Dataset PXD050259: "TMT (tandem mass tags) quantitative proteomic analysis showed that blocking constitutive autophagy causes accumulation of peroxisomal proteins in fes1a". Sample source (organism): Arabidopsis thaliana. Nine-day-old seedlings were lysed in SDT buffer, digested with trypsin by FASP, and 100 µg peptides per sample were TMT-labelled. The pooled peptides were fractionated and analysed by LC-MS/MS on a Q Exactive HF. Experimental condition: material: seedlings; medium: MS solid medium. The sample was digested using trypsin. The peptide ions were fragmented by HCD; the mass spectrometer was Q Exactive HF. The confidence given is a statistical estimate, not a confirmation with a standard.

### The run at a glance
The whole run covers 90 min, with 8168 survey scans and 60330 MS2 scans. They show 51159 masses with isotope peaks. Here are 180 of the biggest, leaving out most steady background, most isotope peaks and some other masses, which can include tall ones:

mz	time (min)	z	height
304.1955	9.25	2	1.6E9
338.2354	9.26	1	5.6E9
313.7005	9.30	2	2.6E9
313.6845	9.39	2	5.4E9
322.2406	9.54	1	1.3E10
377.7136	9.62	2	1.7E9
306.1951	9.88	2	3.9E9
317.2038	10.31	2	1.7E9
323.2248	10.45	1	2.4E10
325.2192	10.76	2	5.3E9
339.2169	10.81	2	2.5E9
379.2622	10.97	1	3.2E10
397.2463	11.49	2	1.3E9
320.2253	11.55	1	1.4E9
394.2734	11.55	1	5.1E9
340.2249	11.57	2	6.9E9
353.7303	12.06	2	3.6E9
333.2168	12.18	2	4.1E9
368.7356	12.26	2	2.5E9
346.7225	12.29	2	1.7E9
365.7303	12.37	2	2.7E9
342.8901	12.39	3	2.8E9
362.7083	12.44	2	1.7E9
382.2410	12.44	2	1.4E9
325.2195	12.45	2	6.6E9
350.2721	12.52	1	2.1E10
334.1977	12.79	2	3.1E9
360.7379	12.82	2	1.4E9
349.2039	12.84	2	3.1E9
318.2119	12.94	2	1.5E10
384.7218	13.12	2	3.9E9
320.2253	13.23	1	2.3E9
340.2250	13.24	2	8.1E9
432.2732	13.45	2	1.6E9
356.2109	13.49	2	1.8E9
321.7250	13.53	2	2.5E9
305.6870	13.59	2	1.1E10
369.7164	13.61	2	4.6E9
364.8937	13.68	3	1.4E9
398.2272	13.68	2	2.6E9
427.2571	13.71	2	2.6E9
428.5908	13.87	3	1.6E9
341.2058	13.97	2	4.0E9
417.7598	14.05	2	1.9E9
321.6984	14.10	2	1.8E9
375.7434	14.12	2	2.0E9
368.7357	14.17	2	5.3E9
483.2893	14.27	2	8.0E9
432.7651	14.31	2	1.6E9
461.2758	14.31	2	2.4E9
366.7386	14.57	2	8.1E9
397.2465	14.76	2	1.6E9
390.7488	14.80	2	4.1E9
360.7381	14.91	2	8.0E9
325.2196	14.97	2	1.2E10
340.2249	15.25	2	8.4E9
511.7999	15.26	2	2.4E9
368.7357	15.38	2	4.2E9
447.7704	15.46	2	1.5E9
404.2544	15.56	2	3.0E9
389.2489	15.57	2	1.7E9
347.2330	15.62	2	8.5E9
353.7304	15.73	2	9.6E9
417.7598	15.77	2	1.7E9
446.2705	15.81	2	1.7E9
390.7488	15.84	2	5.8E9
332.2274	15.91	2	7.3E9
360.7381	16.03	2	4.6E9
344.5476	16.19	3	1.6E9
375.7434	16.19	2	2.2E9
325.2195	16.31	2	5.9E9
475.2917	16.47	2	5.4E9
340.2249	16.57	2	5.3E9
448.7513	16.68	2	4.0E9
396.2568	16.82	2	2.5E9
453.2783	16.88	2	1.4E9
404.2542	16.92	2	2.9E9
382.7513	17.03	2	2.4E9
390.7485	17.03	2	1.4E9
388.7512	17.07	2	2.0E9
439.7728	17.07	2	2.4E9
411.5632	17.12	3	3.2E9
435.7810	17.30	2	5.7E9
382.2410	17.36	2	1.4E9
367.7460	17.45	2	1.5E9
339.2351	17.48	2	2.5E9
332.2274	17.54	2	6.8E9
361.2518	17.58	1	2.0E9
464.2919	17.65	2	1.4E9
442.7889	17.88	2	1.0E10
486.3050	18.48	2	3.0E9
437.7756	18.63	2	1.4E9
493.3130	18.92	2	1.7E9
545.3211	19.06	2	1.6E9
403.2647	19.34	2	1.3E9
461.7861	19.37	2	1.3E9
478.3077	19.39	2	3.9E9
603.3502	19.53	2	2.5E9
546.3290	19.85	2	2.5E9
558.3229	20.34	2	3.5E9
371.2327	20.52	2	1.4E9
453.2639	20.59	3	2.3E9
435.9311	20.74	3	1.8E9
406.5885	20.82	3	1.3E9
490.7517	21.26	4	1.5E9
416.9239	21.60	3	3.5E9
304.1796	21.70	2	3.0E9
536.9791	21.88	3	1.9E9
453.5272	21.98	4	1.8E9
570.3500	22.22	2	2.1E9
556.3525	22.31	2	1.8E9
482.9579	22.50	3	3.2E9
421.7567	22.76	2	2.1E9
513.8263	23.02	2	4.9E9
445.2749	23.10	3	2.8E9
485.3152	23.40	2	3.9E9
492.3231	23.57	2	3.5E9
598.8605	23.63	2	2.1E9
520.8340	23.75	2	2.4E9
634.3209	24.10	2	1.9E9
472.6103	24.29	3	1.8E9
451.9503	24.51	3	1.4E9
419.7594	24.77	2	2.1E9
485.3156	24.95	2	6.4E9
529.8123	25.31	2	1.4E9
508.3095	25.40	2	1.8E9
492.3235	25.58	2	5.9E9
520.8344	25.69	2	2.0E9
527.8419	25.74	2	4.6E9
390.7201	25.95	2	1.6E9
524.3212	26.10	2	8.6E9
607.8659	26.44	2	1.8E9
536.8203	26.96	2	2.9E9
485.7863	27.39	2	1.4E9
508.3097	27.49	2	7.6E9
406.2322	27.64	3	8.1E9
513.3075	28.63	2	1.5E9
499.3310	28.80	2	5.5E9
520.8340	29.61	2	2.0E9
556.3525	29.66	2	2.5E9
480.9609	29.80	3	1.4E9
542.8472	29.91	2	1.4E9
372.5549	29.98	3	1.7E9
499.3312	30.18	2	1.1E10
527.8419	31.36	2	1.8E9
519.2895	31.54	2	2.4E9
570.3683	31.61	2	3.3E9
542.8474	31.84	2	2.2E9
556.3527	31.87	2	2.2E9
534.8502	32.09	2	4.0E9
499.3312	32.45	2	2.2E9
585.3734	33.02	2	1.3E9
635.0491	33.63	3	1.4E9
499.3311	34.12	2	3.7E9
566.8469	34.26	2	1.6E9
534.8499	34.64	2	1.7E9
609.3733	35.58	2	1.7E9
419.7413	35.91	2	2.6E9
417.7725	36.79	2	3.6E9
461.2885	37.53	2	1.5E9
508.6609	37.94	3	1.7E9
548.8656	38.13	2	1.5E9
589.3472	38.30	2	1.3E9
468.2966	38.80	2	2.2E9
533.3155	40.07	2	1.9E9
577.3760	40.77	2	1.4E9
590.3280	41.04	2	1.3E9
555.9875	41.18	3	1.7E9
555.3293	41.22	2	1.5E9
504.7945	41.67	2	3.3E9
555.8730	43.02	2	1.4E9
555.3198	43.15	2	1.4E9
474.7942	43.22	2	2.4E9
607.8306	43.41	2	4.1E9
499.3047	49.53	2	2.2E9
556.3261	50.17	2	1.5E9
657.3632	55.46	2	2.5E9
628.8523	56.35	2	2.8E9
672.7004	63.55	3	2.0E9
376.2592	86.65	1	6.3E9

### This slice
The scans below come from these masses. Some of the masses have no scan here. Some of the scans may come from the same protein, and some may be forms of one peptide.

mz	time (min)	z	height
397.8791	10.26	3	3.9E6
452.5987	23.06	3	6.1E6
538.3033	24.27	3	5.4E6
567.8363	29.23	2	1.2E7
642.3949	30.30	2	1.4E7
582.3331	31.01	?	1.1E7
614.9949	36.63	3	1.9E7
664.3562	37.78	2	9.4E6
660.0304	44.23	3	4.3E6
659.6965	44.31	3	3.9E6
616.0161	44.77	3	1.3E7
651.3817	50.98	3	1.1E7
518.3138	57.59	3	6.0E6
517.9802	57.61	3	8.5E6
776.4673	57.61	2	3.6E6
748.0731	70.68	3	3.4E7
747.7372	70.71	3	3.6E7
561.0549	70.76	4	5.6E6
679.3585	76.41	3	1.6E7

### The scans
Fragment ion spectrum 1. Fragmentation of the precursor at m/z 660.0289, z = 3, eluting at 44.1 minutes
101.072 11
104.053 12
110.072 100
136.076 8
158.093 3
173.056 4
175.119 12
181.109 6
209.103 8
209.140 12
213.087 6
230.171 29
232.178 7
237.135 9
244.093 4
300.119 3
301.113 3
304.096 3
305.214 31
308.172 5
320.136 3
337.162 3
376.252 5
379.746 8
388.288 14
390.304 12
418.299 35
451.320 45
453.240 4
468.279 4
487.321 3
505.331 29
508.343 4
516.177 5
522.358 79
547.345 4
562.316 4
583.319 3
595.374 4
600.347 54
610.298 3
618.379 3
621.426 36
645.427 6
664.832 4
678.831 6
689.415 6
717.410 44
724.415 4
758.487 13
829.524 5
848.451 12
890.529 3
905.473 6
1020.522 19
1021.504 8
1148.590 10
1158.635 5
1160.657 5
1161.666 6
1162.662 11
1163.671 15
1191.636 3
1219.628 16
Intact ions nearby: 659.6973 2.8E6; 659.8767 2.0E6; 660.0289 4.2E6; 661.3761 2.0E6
Candidate sequences:
  [TMTpro]-ISPDMGDQAHVAK[TMTpro] selected as M+1 (99%)
Protein: Syntaxin-61 (SYP61, Q946Y7)
Peaks accounted for:
101.072 11 Imm-Q
104.053 12 Imm-M
110.072 100 Imm-H
136.076 8 unknown
158.093 3 unknown
173.056 4 internal GD
175.119 12 unknown
181.109 6 internal AH-28
209.103 8 internal AH
209.140 12 internal HV-28
213.087 6 internal PD
230.171 29 unknown
232.178 7 unknown
237.135 9 internal HV
244.093 4 internal DQ
300.119 3 internal SPD
301.113 3 internal GDQ
304.096 3 internal DMG
305.214 31 intact tag
308.172 5 internal AHV
320.136 3 unknown
337.162 3 internal QAH
376.252 5 unknown
379.746 8 y4^2
388.288 14 unknown
390.304 12 a1
418.299 35 b1
451.320 45 y1
453.240 4 unknown
468.279 4 unknown
487.321 3 b2-18
505.331 29 b2
508.343 4 unknown
516.177 5 internal PDMGD
522.358 79 y2
547.345 4 unknown
562.316 4 unknown
583.319 3 unknown
595.374 4 unknown
600.347 54 unknown
610.298 3 unknown
618.379 3 unknown
621.426 36 y3
645.427 6 unknown
664.832 4 unknown
678.831 6 b10^2
689.415 6 a4
717.410 44 b4
724.415 4 unknown
758.487 13 y4
829.524 5 y5
848.451 12 b5
890.529 3 unknown
905.473 6 b6
1020.522 19 unknown
1021.504 8 unknown
1148.590 10 unknown
1158.635 5 unknown
1160.657 5 unknown
1161.666 6 unknown
1162.662 11 unknown
1163.671 15 unknown
1191.636 3 unknown
1219.628 16 unknown

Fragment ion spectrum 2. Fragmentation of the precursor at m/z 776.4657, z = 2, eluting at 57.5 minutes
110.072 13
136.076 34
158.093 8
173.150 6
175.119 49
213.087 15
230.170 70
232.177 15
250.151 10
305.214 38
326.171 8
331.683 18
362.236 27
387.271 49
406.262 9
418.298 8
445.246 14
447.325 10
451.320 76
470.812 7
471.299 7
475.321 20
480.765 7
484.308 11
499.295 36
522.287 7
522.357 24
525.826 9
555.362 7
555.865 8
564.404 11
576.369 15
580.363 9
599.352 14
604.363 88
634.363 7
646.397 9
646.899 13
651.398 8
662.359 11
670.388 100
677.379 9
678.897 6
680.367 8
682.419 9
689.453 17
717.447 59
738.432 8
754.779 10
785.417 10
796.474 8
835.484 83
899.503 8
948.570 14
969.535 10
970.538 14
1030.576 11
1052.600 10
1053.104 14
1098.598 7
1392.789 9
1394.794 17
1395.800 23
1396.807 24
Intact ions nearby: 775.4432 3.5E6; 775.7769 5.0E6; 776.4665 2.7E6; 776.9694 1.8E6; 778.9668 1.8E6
Candidate sequences:
  [TMTpro]-GLELPSEAK[TMTpro] (99%)
Protein: Adenylosuccinate lyase (At4g18440, Q8RY94)
Peaks accounted for:
110.072 13 unknown
136.076 34 unknown
158.093 8 unknown
173.150 6 unknown
175.119 49 unknown
213.087 15 unknown
230.170 70 unknown
232.177 15 unknown
250.151 10 unknown
305.214 38 intact tag
326.171 8 unknown
331.683 18 unknown
362.236 27 b1
387.271 49 unknown
406.262 9 unknown
418.298 8 unknown
445.246 14 unknown
447.325 10 a2
451.320 76 y1
470.812 7 unknown
471.299 7 unknown
475.321 20 b2
480.765 7 unknown
484.308 11 unknown
499.295 36 unknown
522.287 7 unknown
522.357 24 y2
525.826 9 unknown
555.362 7 unknown
555.865 8 unknown
564.404 11 unknown
576.369 15 a3
580.363 9 unknown
599.352 14 unknown
604.363 88 b3
634.363 7 unknown
646.397 9 unknown
646.899 13 unknown
651.398 8 y3
662.359 11 unknown
670.388 100 unknown
677.379 9 unknown
678.897 6 unknown
680.367 8 unknown
682.419 9 unknown
689.453 17 a4
717.447 59 b4
738.432 8 y4
754.779 10 unknown
785.417 10 unknown
796.474 8 unknown
835.484 83 y5
899.503 8 unknown
948.570 14 y6
969.535 10 unknown
970.538 14 unknown
1030.576 11 b7
1052.600 10 unknown
1053.104 14 unknown
1098.598 7 unknown
1392.789 9 unknown
1394.794 17 unknown
1395.800 23 unknown
1396.807 24 unknown
Probably co-isolated: [TMTpro]-TK[TMTpro]EM[Oxidation]IQAIDAPDIVR, 3+, precursor 775.44. Ions: 175.119 = y1, 387.271 = y3, 599.352 = y5, 670.388 = y6, 785.417 = y7, 969.535 = y9

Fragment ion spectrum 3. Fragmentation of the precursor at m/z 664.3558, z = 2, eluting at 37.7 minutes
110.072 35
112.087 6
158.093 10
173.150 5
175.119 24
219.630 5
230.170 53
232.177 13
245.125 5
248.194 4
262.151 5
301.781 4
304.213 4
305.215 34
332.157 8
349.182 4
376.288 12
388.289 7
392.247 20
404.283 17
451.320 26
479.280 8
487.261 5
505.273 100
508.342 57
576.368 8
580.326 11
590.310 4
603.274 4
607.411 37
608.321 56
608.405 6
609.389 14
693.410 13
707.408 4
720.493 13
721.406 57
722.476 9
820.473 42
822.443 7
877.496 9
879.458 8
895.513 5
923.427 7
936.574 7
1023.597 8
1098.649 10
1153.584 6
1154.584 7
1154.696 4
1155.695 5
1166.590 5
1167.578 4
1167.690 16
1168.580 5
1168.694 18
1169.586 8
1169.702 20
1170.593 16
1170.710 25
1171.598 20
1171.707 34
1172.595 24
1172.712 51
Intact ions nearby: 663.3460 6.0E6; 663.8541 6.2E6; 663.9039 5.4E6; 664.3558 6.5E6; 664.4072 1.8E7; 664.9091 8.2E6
Candidate sequences:
  [TMTpro]-VTAMDGVSSR selected as M+1 (99%)
Protein: Adenylosuccinate lyase (At4g18440, Q8RY94)
Peaks accounted for:
110.072 35 unknown
112.087 6 Imm-R-17
158.093 10 y1-17
173.150 5 unknown
175.119 24 y1
219.630 5 unknown
230.170 53 unknown
232.177 13 unknown
245.125 5 y2-17
248.194 4 unknown
262.151 5 y2
301.781 4 unknown
304.213 4 unknown
305.215 34 intact tag
332.157 8 y3-17
349.182 4 y3
376.288 12 a1
388.289 7 unknown
392.247 20 unknown
404.283 17 b1
451.320 26 unknown
479.280 8 unknown
487.261 5 y5-18
505.273 100 y5
508.342 57 unknown
576.368 8 b3
580.326 11 unknown
590.310 4 unknown
603.274 4 y6-17
607.411 37 unknown
608.321 56 unknown
608.405 6 unknown
609.389 14 unknown
693.410 13 unknown
707.408 4 b4
720.493 13 unknown
721.406 57 unknown
722.476 9 unknown
820.473 42 unknown
822.443 7 b5
877.496 9 unknown
879.458 8 b6
895.513 5 unknown
923.427 7 y9
936.574 7 unknown
1023.597 8 unknown
1098.649 10 unknown
1153.584 6 unknown
1154.584 7 unknown
1154.696 4 unknown
1155.695 5 unknown
1166.590 5 unknown
1167.578 4 unknown
1167.690 16 unknown
1168.580 5 unknown
1168.694 18 unknown
1169.586 8 unknown
1169.702 20 unknown
1170.593 16 unknown
1170.710 25 unknown
1171.598 20 unknown
1171.707 34 unknown
1172.595 24 unknown
1172.712 51 unknown

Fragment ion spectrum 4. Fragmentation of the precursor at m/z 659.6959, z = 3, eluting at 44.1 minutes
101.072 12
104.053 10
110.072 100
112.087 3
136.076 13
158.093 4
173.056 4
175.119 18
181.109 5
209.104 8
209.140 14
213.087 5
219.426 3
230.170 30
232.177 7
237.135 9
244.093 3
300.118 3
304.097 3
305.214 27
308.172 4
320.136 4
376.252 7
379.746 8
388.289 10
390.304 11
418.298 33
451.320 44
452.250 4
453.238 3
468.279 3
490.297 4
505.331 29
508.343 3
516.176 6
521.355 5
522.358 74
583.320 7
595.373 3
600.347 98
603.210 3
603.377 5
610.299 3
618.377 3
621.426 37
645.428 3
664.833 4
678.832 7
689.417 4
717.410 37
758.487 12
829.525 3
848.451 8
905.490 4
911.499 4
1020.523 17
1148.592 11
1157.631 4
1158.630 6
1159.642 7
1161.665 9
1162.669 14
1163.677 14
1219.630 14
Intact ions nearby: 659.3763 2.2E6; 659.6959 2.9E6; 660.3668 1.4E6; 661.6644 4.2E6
Candidate sequences:
  [TMTpro]-ISPDMGDQAHVAK[TMTpro] (99%)
Protein: Syntaxin-61 (SYP61, Q946Y7)
Peaks accounted for:
101.072 12 Imm-Q
104.053 10 Imm-M
110.072 100 Imm-H
112.087 3 unknown
136.076 13 unknown
158.093 4 unknown
173.056 4 internal GD
175.119 18 unknown
181.109 5 internal AH-28
209.104 8 internal AH
209.140 14 internal HV-28
213.087 5 internal PD
219.426 3 unknown
230.170 30 unknown
232.177 7 unknown
237.135 9 internal HV
244.093 3 internal DQ
300.118 3 internal SPD
304.097 3 internal DMG
305.214 27 intact tag
308.172 4 internal AHV
320.136 4 unknown
376.252 7 unknown
379.746 8 y4^2
388.289 10 unknown
390.304 11 a1
418.298 33 b1
451.320 44 y1
452.250 4 unknown
453.238 3 unknown
468.279 3 unknown
490.297 4 unknown
505.331 29 b2
508.343 3 unknown
516.176 6 internal PDMGD
521.355 5 unknown
522.358 74 y2
583.320 7 unknown
595.373 3 unknown
600.347 98 unknown
603.210 3 unknown
603.377 5 unknown
610.299 3 unknown
618.377 3 unknown
621.426 37 y3
645.428 3 unknown
664.833 4 unknown
678.832 7 b10^2
689.417 4 a4
717.410 37 b4
758.487 12 y4
829.525 3 y5
848.451 8 b5
905.490 4 unknown
911.499 4 unknown
1020.523 17 unknown
1148.592 11 unknown
1157.631 4 unknown
1158.630 6 unknown
1159.642 7 unknown
1161.665 9 unknown
1162.669 14 unknown
1163.677 14 unknown
1219.630 14 unknown

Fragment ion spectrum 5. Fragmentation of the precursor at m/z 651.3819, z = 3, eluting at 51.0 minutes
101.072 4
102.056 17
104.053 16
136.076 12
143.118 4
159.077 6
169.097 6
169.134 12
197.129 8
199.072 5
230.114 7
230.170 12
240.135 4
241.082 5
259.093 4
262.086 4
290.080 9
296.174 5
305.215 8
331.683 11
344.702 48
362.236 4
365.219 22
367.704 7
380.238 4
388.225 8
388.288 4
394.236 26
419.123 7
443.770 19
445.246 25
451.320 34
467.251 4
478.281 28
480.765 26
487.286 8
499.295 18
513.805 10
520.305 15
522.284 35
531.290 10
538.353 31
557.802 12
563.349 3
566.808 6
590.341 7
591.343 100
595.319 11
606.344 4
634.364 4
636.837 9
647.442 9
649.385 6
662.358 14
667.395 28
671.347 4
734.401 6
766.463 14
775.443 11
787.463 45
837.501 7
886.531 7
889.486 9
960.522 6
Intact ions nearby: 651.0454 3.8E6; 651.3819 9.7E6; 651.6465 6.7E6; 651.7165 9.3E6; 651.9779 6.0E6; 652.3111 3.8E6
Candidate sequences:
  [TMTpro]-SGAAPVVSAAAVESK[TMTpro] (99%)
Protein: Aha1 domain-containing protein (MEC18.18, Q9LHL7)
Peaks accounted for:
101.072 4 unknown
102.056 17 Imm-E
104.053 16 unknown
136.076 12 unknown
143.118 4 unknown
159.077 6 unknown
169.097 6 unknown
169.134 12 unknown
197.129 8 unknown
199.072 5 unknown
230.114 7 internal SAA
230.170 12 unknown
240.135 4 internal AAP
241.082 5 unknown
259.093 4 unknown
262.086 4 unknown
290.080 9 unknown
296.174 5 unknown
305.215 8 intact tag
331.683 11 unknown
344.702 48 unknown
362.236 4 unknown
365.219 22 unknown
367.704 7 unknown
380.238 4 unknown
388.225 8 unknown
388.288 4 unknown
394.236 26 unknown
419.123 7 unknown
443.770 19 unknown
445.246 25 unknown
451.320 34 y1
467.251 4 unknown
478.281 28 y12^3
480.765 26 unknown
487.286 8 unknown
499.295 18 unknown
513.805 10 unknown
520.305 15 b3
522.284 35 unknown
531.290 10 unknown
538.353 31 y2
557.802 12 unknown
563.349 3 a4
566.808 6 unknown
590.341 7 unknown
591.343 100 b4
595.319 11 unknown
606.344 4 unknown
634.364 4 unknown
636.837 9 unknown
647.442 9 unknown
649.385 6 y3-18
662.358 14 unknown
667.395 28 y3
671.347 4 unknown
734.401 6 unknown
766.463 14 y4
775.443 11 unknown
787.463 45 b6
837.501 7 y5
886.531 7 b7
889.486 9 unknown
960.522 6 unknown

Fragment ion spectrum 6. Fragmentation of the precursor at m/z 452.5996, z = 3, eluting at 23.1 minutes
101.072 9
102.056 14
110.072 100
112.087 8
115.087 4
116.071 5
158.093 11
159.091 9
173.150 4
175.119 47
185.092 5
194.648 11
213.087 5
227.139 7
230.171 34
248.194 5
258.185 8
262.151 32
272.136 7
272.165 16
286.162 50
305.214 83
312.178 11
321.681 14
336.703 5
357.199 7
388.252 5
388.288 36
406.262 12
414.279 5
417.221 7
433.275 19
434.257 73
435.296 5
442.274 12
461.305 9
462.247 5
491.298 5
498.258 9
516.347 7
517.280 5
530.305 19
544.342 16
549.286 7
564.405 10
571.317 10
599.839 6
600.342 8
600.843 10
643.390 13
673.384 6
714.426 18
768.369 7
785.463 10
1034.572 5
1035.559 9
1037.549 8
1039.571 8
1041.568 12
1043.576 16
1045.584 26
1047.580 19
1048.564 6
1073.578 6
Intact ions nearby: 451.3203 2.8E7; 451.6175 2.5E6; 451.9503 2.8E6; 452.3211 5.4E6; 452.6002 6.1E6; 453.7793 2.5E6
Candidate sequences:
  [TMTpro]-EHAAILQNR (90%)
Protein: Cytochrome P450 708A2 (CYP708A2, Q8L7D5)
Peaks accounted for:
101.072 9 Imm-Q
102.056 14 Imm-E
110.072 100 Imm-H
112.087 8 Imm-R-17
115.087 4 unknown
116.071 5 unknown
158.093 11 y1-17
159.091 9 unknown
173.150 4 unknown
175.119 47 y1
185.092 5 unknown
194.648 11 unknown
213.087 5 unknown
227.139 7 unknown
230.171 34 unknown
248.194 5 unknown
258.185 8 unknown
262.151 32 unknown
272.136 7 y2-17
272.165 16 unknown
286.162 50 b2^2
305.214 83 intact tag
312.178 11 unknown
321.681 14 b3^2
336.703 5 unknown
357.199 7 b4^2
388.252 5 unknown
388.288 36 unknown
406.262 12 a1
414.279 5 unknown
417.221 7 y3
433.275 19 unknown
434.257 73 b1
435.296 5 unknown
442.274 12 unknown
461.305 9 unknown
462.247 5 unknown
491.298 5 unknown
498.258 9 unknown
516.347 7 unknown
517.280 5 unknown
530.305 19 y4
544.342 16 unknown
549.286 7 unknown
564.405 10 unknown
571.317 10 b2
599.839 6 unknown
600.342 8 unknown
600.843 10 unknown
643.390 13 y5
673.384 6 unknown
714.426 18 y6
768.369 7 unknown
785.463 10 y7
1034.572 5 unknown
1035.559 9 unknown
1037.549 8 unknown
1039.571 8 unknown
1041.568 12 unknown
1043.576 16 unknown
1045.584 26 unknown
1047.580 19 unknown
1048.564 6 unknown
1073.578 6 unknown

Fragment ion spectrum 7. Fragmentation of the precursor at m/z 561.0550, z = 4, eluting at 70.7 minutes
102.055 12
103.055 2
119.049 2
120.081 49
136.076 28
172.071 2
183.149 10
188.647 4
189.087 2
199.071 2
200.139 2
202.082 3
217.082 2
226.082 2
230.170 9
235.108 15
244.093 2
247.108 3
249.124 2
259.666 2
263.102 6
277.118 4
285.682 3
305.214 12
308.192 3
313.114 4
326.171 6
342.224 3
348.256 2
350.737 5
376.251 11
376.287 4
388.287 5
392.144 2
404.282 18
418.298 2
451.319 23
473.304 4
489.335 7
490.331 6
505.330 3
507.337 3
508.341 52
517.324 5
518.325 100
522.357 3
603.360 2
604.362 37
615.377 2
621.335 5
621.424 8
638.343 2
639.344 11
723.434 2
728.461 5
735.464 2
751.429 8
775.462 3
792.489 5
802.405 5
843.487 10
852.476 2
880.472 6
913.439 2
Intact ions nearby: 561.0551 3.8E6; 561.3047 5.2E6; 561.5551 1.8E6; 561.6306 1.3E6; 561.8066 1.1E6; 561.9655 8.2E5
Candidate sequences:
  [TMTpro]-VNPIDFENSEGNLGK[TMTpro] (99%)
Protein: Adenylosuccinate lyase (At4g18440, Q8RY94)
Peaks accounted for:
102.055 12 Imm-E
103.055 2 unknown
119.049 2 unknown
120.081 49 Imm-F
136.076 28 unknown
172.071 2 internal GN
183.149 10 unknown
188.647 4 unknown
189.087 2 internal SE-28
199.071 2 internal SE-18
200.139 2 unknown
202.082 3 internal NS
217.082 2 internal SE
226.082 2 internal EN-18
230.170 9 unknown
235.108 15 internal DF-28
244.093 2 internal EN
247.108 3 unknown
249.124 2 internal FE-28
259.666 2 unknown
263.102 6 internal DF
277.118 4 internal FE
285.682 3 unknown
305.214 12 intact tag
308.192 3 unknown
313.114 4 unknown
326.171 6 internal PID
342.224 3 unknown
348.256 2 unknown
350.737 5 unknown
376.251 11 unknown
376.287 4 a1
388.287 5 unknown
392.144 2 internal DFE
404.282 18 b1
418.298 2 unknown
451.319 23 y1
473.304 4 unknown
489.335 7 unknown
490.331 6 a2
505.330 3 unknown
507.337 3 unknown
508.341 52 y2
517.324 5 unknown
518.325 100 b2
522.357 3 unknown
603.360 2 unknown
604.362 37 unknown
615.377 2 b3
621.335 5 unknown
621.424 8 y3
638.343 2 unknown
639.344 11 unknown
723.434 2 unknown
728.461 5 b4
735.464 2 y4
751.429 8 unknown
775.462 3 y5-17
792.489 5 y5
802.405 5 unknown
843.487 10 b5
852.476 2 unknown
880.472 6 unknown
913.439 2 unknown

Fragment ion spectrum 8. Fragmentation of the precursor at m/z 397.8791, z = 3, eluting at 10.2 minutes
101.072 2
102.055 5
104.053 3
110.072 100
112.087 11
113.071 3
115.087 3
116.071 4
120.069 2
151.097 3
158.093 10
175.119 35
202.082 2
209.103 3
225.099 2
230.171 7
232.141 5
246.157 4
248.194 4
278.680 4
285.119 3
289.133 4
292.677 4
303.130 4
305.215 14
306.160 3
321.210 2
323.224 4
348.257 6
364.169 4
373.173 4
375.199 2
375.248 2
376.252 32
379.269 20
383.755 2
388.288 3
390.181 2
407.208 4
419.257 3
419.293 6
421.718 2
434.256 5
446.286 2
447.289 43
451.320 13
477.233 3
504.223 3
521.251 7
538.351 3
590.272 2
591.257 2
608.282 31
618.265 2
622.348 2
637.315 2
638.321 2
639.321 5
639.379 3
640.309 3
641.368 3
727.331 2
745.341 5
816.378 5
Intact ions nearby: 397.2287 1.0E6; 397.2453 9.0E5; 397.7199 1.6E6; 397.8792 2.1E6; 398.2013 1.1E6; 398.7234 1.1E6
Candidate sequences:
  [TMTpro]-AAHSNTMR (99%)
Protein: E3 ubiquitin-protein ligase ORTHRUS 2 (ORTH2, Q8VYZ0)
Peaks accounted for:
101.072 2 unknown
102.055 5 unknown
104.053 3 Imm-M
110.072 100 Imm-H
112.087 11 Imm-R-17
113.071 3 unknown
115.087 3 unknown
116.071 4 unknown
120.069 2 unknown
151.097 3 unknown
158.093 10 y1-17
175.119 35 y1
202.082 2 internal SN
209.103 3 internal AH
225.099 2 internal HS
230.171 7 unknown
232.141 5 unknown
246.157 4 unknown
248.194 4 unknown
278.680 4 unknown
285.119 3 internal SNT-18
289.133 4 y2-17
292.677 4 b3^2
303.130 4 internal SNT
305.215 14 intact tag
306.160 3 y2
321.210 2 unknown
323.224 4 unknown
348.257 6 a1
364.169 4 y6-18^2
373.173 4 y6^2
375.199 2 unknown
375.248 2 unknown
376.252 32 b1
379.269 20 unknown
383.755 2 unknown
388.288 3 unknown
390.181 2 y3-17
407.208 4 y3
419.257 3 unknown
419.293 6 a2
421.718 2 unknown
434.256 5 unknown
446.286 2 unknown
447.289 43 b2
451.320 13 unknown
477.233 3 unknown
504.223 3 y4-17
521.251 7 y4
538.351 3 unknown
590.272 2 y5-18
591.257 2 y5-17
608.282 31 y5
618.265 2 unknown
622.348 2 unknown
637.315 2 unknown
638.321 2 unknown
639.321 5 unknown
639.379 3 unknown
640.309 3 unknown
641.368 3 unknown
727.331 2 y6-18
745.341 5 y6
816.378 5 y7

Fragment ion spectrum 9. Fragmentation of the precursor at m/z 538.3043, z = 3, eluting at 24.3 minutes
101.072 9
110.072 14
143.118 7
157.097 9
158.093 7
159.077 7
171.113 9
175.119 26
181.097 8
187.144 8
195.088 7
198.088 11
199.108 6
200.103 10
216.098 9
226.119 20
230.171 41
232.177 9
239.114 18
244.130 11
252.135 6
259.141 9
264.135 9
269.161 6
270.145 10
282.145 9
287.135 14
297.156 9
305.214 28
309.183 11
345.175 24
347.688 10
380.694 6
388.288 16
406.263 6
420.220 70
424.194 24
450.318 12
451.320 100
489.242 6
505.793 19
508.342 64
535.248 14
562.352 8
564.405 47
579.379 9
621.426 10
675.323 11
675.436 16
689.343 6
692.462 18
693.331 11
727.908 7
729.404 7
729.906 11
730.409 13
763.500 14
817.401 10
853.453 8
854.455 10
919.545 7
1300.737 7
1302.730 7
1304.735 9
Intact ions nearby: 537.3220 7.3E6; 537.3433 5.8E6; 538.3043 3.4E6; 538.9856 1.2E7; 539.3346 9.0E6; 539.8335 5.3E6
Candidate sequences:
  THGQPATPTTLGK[TMTpro] (99%)
Protein: Adenylosuccinate lyase (At4g18440, Q8RY94)
Peaks accounted for:
101.072 9 Imm-Q
110.072 14 Imm-H
143.118 7 unknown
157.097 9 unknown
158.093 7 unknown
159.077 7 unknown
171.113 9 unknown
175.119 26 unknown
181.097 8 unknown
187.144 8 unknown
195.088 7 unknown
198.088 11 unknown
199.108 6 unknown
200.103 10 unknown
216.098 9 unknown
226.119 20 unknown
230.171 41 unknown
232.177 9 unknown
239.114 18 b2
244.130 11 unknown
252.135 6 internal PAT-18
259.141 9 unknown
264.135 9 unknown
269.161 6 unknown
270.145 10 internal PAT
282.145 9 unknown
287.135 14 unknown
297.156 9 internal QPA
305.214 28 intact tag
309.183 11 unknown
345.175 24 unknown
347.688 10 unknown
380.694 6 unknown
388.288 16 unknown
406.263 6 unknown
420.220 70 unknown
424.194 24 b4
450.318 12 unknown
451.320 100 y1
489.242 6 unknown
505.793 19 unknown
508.342 64 y2
535.248 14 unknown
562.352 8 unknown
564.405 47 unknown
579.379 9 unknown
621.426 10 y3
675.323 11 b7-18
675.436 16 unknown
689.343 6 unknown
692.462 18 unknown
693.331 11 b7
727.908 7 unknown
729.404 7 unknown
729.906 11 unknown
730.409 13 unknown
763.500 14 unknown
817.401 10 unknown
853.453 8 unknown
854.455 10 unknown
919.545 7 unknown
1300.737 7 y10-17
1302.730 7 unknown
1304.735 9 unknown

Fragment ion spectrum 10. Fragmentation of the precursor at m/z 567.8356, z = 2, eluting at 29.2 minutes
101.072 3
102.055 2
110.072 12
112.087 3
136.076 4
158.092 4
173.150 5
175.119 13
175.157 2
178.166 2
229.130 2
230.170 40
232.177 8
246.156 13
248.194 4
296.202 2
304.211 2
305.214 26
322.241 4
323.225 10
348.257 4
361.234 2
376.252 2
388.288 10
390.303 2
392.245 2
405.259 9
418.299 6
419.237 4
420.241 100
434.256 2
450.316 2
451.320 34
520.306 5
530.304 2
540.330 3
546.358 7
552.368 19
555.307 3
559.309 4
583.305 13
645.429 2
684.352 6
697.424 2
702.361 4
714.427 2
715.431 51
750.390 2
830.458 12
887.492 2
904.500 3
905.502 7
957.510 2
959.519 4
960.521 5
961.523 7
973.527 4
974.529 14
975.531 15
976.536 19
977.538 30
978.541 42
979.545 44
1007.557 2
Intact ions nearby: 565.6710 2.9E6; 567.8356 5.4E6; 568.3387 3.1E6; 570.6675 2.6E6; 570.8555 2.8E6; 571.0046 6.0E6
Candidate sequences: not identified

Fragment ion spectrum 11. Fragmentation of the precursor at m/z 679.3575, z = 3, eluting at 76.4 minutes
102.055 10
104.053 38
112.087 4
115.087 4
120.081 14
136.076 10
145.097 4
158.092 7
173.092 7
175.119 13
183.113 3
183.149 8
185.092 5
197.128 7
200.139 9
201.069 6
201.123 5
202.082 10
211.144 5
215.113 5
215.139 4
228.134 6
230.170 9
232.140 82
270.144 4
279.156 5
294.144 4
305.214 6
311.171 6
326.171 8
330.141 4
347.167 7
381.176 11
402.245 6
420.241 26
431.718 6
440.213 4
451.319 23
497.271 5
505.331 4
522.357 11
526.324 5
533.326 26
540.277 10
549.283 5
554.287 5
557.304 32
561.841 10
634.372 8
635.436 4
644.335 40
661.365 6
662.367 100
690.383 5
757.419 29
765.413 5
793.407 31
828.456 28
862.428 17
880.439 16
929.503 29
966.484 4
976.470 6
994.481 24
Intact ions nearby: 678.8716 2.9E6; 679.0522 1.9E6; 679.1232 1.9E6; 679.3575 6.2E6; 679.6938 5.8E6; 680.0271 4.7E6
Candidate sequences:
  [TMTpro]-DLEMSNLTALSPLDGR (99%)
Protein: Adenylosuccinate lyase (At4g18440, Q8RY94)
Peaks accounted for:
102.055 10 Imm-E
104.053 38 Imm-M
112.087 4 Imm-R-17
115.087 4 unknown
120.081 14 unknown
136.076 10 unknown
145.097 4 internal TA-28
158.092 7 y1-17
173.092 7 internal TA
175.119 13 y1
183.113 3 internal LS-18
183.149 8 internal PL-28
185.092 5 internal SP
197.128 7 internal LT-18
200.139 9 internal NL-28
201.069 6 unknown
201.123 5 internal LS
202.082 10 internal SN
211.144 5 internal PL
215.113 5 y2-17
215.139 4 internal LT
228.134 6 internal NL
230.170 9 unknown
232.140 82 y2
270.144 4 unknown
279.156 5 y5^2
294.144 4 unknown
305.214 6 intact tag
311.171 6 unknown
326.171 8 internal PLD
330.141 4 y3-17
347.167 7 y3
381.176 11 unknown
402.245 6 unknown
420.241 26 b1
431.718 6 unknown
440.213 4 unknown
451.319 23 unknown
497.271 5 unknown
505.331 4 a2
522.357 11 unknown
526.324 5 unknown
533.326 26 b2
540.277 10 y5-17
549.283 5 unknown
554.287 5 unknown
557.304 32 y5
561.841 10 unknown
634.372 8 a3
635.436 4 unknown
644.335 40 y6
661.365 6 unknown
662.367 100 b3
690.383 5 unknown
757.419 29 y7
765.413 5 a4
793.407 31 b4
828.456 28 y8
862.428 17 b5-18
880.439 16 b5
929.503 29 y9
966.484 4 a6
976.470 6 b6-18
994.481 24 b6

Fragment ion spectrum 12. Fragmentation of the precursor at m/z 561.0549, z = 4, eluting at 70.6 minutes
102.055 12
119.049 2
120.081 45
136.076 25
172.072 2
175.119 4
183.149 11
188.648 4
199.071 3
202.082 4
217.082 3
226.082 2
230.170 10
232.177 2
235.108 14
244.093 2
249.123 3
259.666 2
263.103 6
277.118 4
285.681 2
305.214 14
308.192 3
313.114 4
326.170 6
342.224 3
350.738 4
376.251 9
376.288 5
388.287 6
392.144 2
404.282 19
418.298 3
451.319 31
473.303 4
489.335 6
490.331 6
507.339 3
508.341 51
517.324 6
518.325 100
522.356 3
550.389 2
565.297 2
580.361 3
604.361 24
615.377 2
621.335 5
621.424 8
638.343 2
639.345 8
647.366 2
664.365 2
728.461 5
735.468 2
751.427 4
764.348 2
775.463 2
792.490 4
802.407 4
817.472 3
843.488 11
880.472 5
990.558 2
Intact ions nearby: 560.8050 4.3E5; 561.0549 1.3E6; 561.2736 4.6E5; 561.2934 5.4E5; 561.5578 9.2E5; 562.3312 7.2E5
The same precursor as scan 7 and at about the same time. The peaks in common include that scan's b3, b4, b5, y1, y2, y3, y4 and y5.
Candidate sequences:
  [TMTpro]-VNPIDFENSEGNLGK[TMTpro] (99%)
Protein: Adenylosuccinate lyase (At4g18440, Q8RY94)
Peaks accounted for:
102.055 12 Imm-E
119.049 2 unknown
120.081 45 Imm-F
136.076 25 unknown
172.072 2 internal GN
175.119 4 unknown
183.149 11 unknown
188.648 4 unknown
199.071 3 internal SE-18
202.082 4 internal NS
217.082 3 internal SE
226.082 2 internal EN-18
230.170 10 unknown
232.177 2 unknown
235.108 14 internal DF-28
244.093 2 internal EN
249.123 3 internal FE-28
259.666 2 unknown
263.103 6 internal DF
277.118 4 internal FE
285.681 2 unknown
305.214 14 intact tag
308.192 3 unknown
313.114 4 unknown
326.170 6 internal PID
342.224 3 unknown
350.738 4 unknown
376.251 9 unknown
376.288 5 a1
388.287 6 unknown
392.144 2 internal DFE
404.282 19 b1
418.298 3 unknown
451.319 31 y1
473.303 4 unknown
489.335 6 unknown
490.331 6 a2
507.339 3 unknown
508.341 51 y2
517.324 6 unknown
518.325 100 b2
522.356 3 unknown
550.389 2 unknown
565.297 2 unknown
580.361 3 unknown
604.361 24 unknown
615.377 2 b3
621.335 5 unknown
621.424 8 y3
638.343 2 unknown
639.345 8 unknown
647.366 2 unknown
664.365 2 unknown
728.461 5 b4
735.468 2 y4
751.427 4 unknown
764.348 2 unknown
775.463 2 y5-17
792.490 4 y5
802.407 4 unknown
817.472 3 unknown
843.488 11 b5
880.472 5 unknown
990.558 2 b6

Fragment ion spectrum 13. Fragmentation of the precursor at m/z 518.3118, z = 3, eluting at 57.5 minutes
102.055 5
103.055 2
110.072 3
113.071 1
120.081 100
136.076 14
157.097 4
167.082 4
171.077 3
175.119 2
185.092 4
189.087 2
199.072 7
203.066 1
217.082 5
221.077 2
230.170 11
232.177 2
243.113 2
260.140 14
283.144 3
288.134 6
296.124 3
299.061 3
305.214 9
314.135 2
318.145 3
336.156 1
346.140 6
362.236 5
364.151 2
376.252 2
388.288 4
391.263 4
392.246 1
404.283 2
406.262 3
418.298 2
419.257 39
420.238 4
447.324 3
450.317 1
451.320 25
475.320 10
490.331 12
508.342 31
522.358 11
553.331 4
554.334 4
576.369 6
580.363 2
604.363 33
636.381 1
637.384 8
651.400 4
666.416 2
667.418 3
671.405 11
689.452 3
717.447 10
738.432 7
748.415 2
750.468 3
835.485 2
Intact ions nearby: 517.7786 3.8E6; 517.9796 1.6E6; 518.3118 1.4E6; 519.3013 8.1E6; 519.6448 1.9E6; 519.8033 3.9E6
Candidate sequences:
  [TMTpro]-GLELPSEAK[TMTpro] selected as M+1 (99%)
Protein: Adenylosuccinate lyase (At4g18440, Q8RY94)
Peaks accounted for:
102.055 5 Imm-E
103.055 2 unknown
110.072 3 unknown
113.071 1 unknown
120.081 100 unknown
136.076 14 unknown
157.097 4 unknown
167.082 4 unknown
171.077 3 unknown
175.119 2 unknown
185.092 4 unknown
189.087 2 unknown
199.072 7 unknown
203.066 1 unknown
217.082 5 unknown
221.077 2 unknown
230.170 11 unknown
232.177 2 unknown
243.113 2 unknown
260.140 14 unknown
283.144 3 unknown
288.134 6 unknown
296.124 3 internal PSE-18
299.061 3 unknown
305.214 9 intact tag
314.135 2 internal PSE
318.145 3 unknown
336.156 1 unknown
346.140 6 unknown
362.236 5 b1
364.151 2 unknown
376.252 2 unknown
388.288 4 unknown
391.263 4 unknown
392.246 1 unknown
404.283 2 unknown
406.262 3 unknown
418.298 2 unknown
419.257 39 unknown
420.238 4 unknown
447.324 3 a2
450.317 1 unknown
451.320 25 y1
475.320 10 b2
490.331 12 unknown
508.342 31 unknown
522.358 11 y2
553.331 4 unknown
554.334 4 unknown
576.369 6 a3
580.363 2 unknown
604.363 33 b3
636.381 1 unknown
637.384 8 unknown
651.400 4 y3
666.416 2 unknown
667.418 3 unknown
671.405 11 unknown
689.452 3 a4
717.447 10 b4
738.432 7 y4
748.415 2 unknown
750.468 3 unknown
835.485 2 y5

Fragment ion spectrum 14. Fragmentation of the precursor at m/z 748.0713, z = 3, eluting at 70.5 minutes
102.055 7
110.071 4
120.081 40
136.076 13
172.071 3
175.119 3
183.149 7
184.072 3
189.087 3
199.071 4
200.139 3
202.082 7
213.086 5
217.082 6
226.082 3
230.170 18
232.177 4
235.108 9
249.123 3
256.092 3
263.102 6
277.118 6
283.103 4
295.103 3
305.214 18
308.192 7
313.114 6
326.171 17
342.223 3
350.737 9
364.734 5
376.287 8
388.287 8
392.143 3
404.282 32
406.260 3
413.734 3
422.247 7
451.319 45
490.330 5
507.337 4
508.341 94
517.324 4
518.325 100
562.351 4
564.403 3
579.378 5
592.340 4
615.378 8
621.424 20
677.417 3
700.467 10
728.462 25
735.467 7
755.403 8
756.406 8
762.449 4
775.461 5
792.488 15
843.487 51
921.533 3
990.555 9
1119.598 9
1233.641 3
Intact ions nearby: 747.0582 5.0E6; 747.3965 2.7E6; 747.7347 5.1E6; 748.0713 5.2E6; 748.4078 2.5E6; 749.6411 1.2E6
Candidate sequences:
  [TMTpro]-VNPIDFENSEGNLGK[TMTpro] selected as M+1 (98%)
Protein: Adenylosuccinate lyase (At4g18440, Q8RY94)
Peaks accounted for:
102.055 7 Imm-E
110.071 4 unknown
120.081 40 Imm-F
136.076 13 unknown
172.071 3 internal GN
175.119 3 unknown
183.149 7 unknown
184.072 3 internal NS-18
189.087 3 internal SE-28
199.071 4 internal SE-18
200.139 3 unknown
202.082 7 internal NS
213.086 5 unknown
217.082 6 internal SE
226.082 3 unknown
230.170 18 unknown
232.177 4 unknown
235.108 9 internal DF-28
249.123 3 internal FE-28
256.092 3 unknown
263.102 6 internal DF
277.118 6 internal FE
283.103 4 unknown
295.103 3 unknown
305.214 18 intact tag
308.192 7 unknown
313.114 6 unknown
326.171 17 internal PID
342.223 3 unknown
350.737 9 unknown
364.734 5 unknown
376.287 8 a1
388.287 8 unknown
392.143 3 internal DFE
404.282 32 b1
406.260 3 unknown
413.734 3 unknown
422.247 7 unknown
451.319 45 y1
490.330 5 a2
507.337 4 unknown
508.341 94 y2
517.324 4 unknown
518.325 100 b2
562.351 4 unknown
564.403 3 unknown
579.378 5 unknown
592.340 4 unknown
615.378 8 b3
621.424 20 y3
677.417 3 unknown
700.467 10 a4
728.462 25 b4
735.467 7 y4
755.403 8 unknown
756.406 8 unknown
762.449 4 unknown
775.461 5 y5-17
792.488 15 y5
843.487 51 b5
921.533 3 y6
990.555 9 b6
1119.598 9 b7
1233.641 3 b8

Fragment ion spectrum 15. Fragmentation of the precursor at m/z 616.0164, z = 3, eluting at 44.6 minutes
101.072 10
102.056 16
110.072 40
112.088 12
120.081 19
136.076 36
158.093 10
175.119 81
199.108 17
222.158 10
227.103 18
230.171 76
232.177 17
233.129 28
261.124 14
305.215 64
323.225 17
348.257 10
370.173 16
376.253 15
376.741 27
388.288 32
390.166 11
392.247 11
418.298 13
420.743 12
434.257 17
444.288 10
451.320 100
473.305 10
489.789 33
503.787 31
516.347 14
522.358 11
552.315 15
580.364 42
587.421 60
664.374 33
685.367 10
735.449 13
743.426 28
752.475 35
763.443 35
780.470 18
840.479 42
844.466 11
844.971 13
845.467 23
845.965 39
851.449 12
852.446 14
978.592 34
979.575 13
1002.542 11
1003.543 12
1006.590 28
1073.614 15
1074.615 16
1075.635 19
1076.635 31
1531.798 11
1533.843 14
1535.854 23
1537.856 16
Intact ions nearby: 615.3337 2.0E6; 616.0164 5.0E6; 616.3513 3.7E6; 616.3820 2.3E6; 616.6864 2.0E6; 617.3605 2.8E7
Candidate sequences:
  [TMTpro]-RYGVPEPYEK[TMTpro] (99%)
Protein: Adenylosuccinate lyase (At4g18440, Q8RY94)
Peaks accounted for:
101.072 10 unknown
102.056 16 Imm-E
110.072 40 unknown
112.088 12 Imm-R-17
120.081 19 unknown
136.076 36 Imm-Y
158.093 10 unknown
175.119 81 unknown
199.108 17 unknown
222.158 10 unknown
227.103 18 unknown
230.171 76 unknown
232.177 17 unknown
233.129 28 unknown
261.124 14 unknown
305.215 64 intact tag
323.225 17 unknown
348.257 10 unknown
370.173 16 unknown
376.253 15 unknown
376.741 27 unknown
388.288 32 unknown
390.166 11 internal EPY
392.247 11 unknown
418.298 13 unknown
420.743 12 y4^2
434.257 17 unknown
444.288 10 unknown
451.320 100 y1
473.305 10 unknown
489.789 33 unknown
503.787 31 b6^2
516.347 14 unknown
522.358 11 unknown
552.315 15 b7^2
580.364 42 y2
587.421 60 unknown
664.374 33 b3-17
685.367 10 unknown
735.449 13 unknown
743.426 28 y3
752.475 35 a4
763.443 35 b4-17
780.470 18 b4
840.479 42 y4
844.466 11 unknown
844.971 13 unknown
845.467 23 unknown
845.965 39 unknown
851.449 12 unknown
852.446 14 unknown
978.592 34 unknown
979.575 13 unknown
1002.542 11 unknown
1003.543 12 unknown
1006.590 28 unknown
1073.614 15 unknown
1074.615 16 unknown
1075.635 19 unknown
1076.635 31 unknown
1531.798 11 unknown
1533.843 14 unknown
1535.854 23 unknown
1537.856 16 unknown

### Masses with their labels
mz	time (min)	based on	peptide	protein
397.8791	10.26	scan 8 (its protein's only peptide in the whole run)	[TMTpro]-AAHSNTMR	ORTH2 (rests on one peptide)
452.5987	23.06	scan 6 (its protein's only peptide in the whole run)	[TMTpro]-EHAAILQNR	CYP708A2 (rests on one peptide)
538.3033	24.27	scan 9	THGQPATPTTLGK[TMTpro]	Adenylosuccinate lyase (Q8RY94)
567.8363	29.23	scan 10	unknown	-
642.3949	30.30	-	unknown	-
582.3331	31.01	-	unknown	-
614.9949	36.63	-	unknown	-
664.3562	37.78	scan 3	[TMTpro]-VTAMDGVSSR selected as M+1	Adenylosuccinate lyase (Q8RY94)
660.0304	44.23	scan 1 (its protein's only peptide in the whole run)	[TMTpro]-ISPDMGDQAHVAK[TMTpro] selected as M+1	SYP61 (rests on one peptide)
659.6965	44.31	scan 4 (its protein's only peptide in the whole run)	[TMTpro]-ISPDMGDQAHVAK[TMTpro]	SYP61 (rests on one peptide)
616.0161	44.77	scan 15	[TMTpro]-RYGVPEPYEK[TMTpro]	Adenylosuccinate lyase (Q8RY94)
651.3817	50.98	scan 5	[TMTpro]-SGAAPVVSAAAVESK[TMTpro]	MEC18.18
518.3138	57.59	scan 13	[TMTpro]-GLELPSEAK[TMTpro] selected as M+1	Adenylosuccinate lyase (Q8RY94)
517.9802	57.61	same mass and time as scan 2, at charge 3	[TMTpro]-GLELPSEAK[TMTpro]	Adenylosuccinate lyase (Q8RY94)
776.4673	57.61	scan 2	[TMTpro]-GLELPSEAK[TMTpro]	Adenylosuccinate lyase (Q8RY94)
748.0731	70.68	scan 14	[TMTpro]-VNPIDFENSEGNLGK[TMTpro] selected as M+1	Adenylosuccinate lyase (Q8RY94)
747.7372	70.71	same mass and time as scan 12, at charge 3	[TMTpro]-VNPIDFENSEGNLGK[TMTpro]	Adenylosuccinate lyase (Q8RY94)
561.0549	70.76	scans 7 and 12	[TMTpro]-VNPIDFENSEGNLGK[TMTpro]	Adenylosuccinate lyase (Q8RY94)
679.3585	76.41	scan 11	[TMTpro]-DLEMSNLTALSPLDGR	Adenylosuccinate lyase (Q8RY94)

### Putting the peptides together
- Scans 2, 3, 7, 9, 11, 12, 13, 14 and 15: 6 peptides of Adenylosuccinate lyase (At4g18440, Q8RY94). These scans cover residues 63-88, 243-255, 375-389, 468-477 and 498-506 of its 536 residues.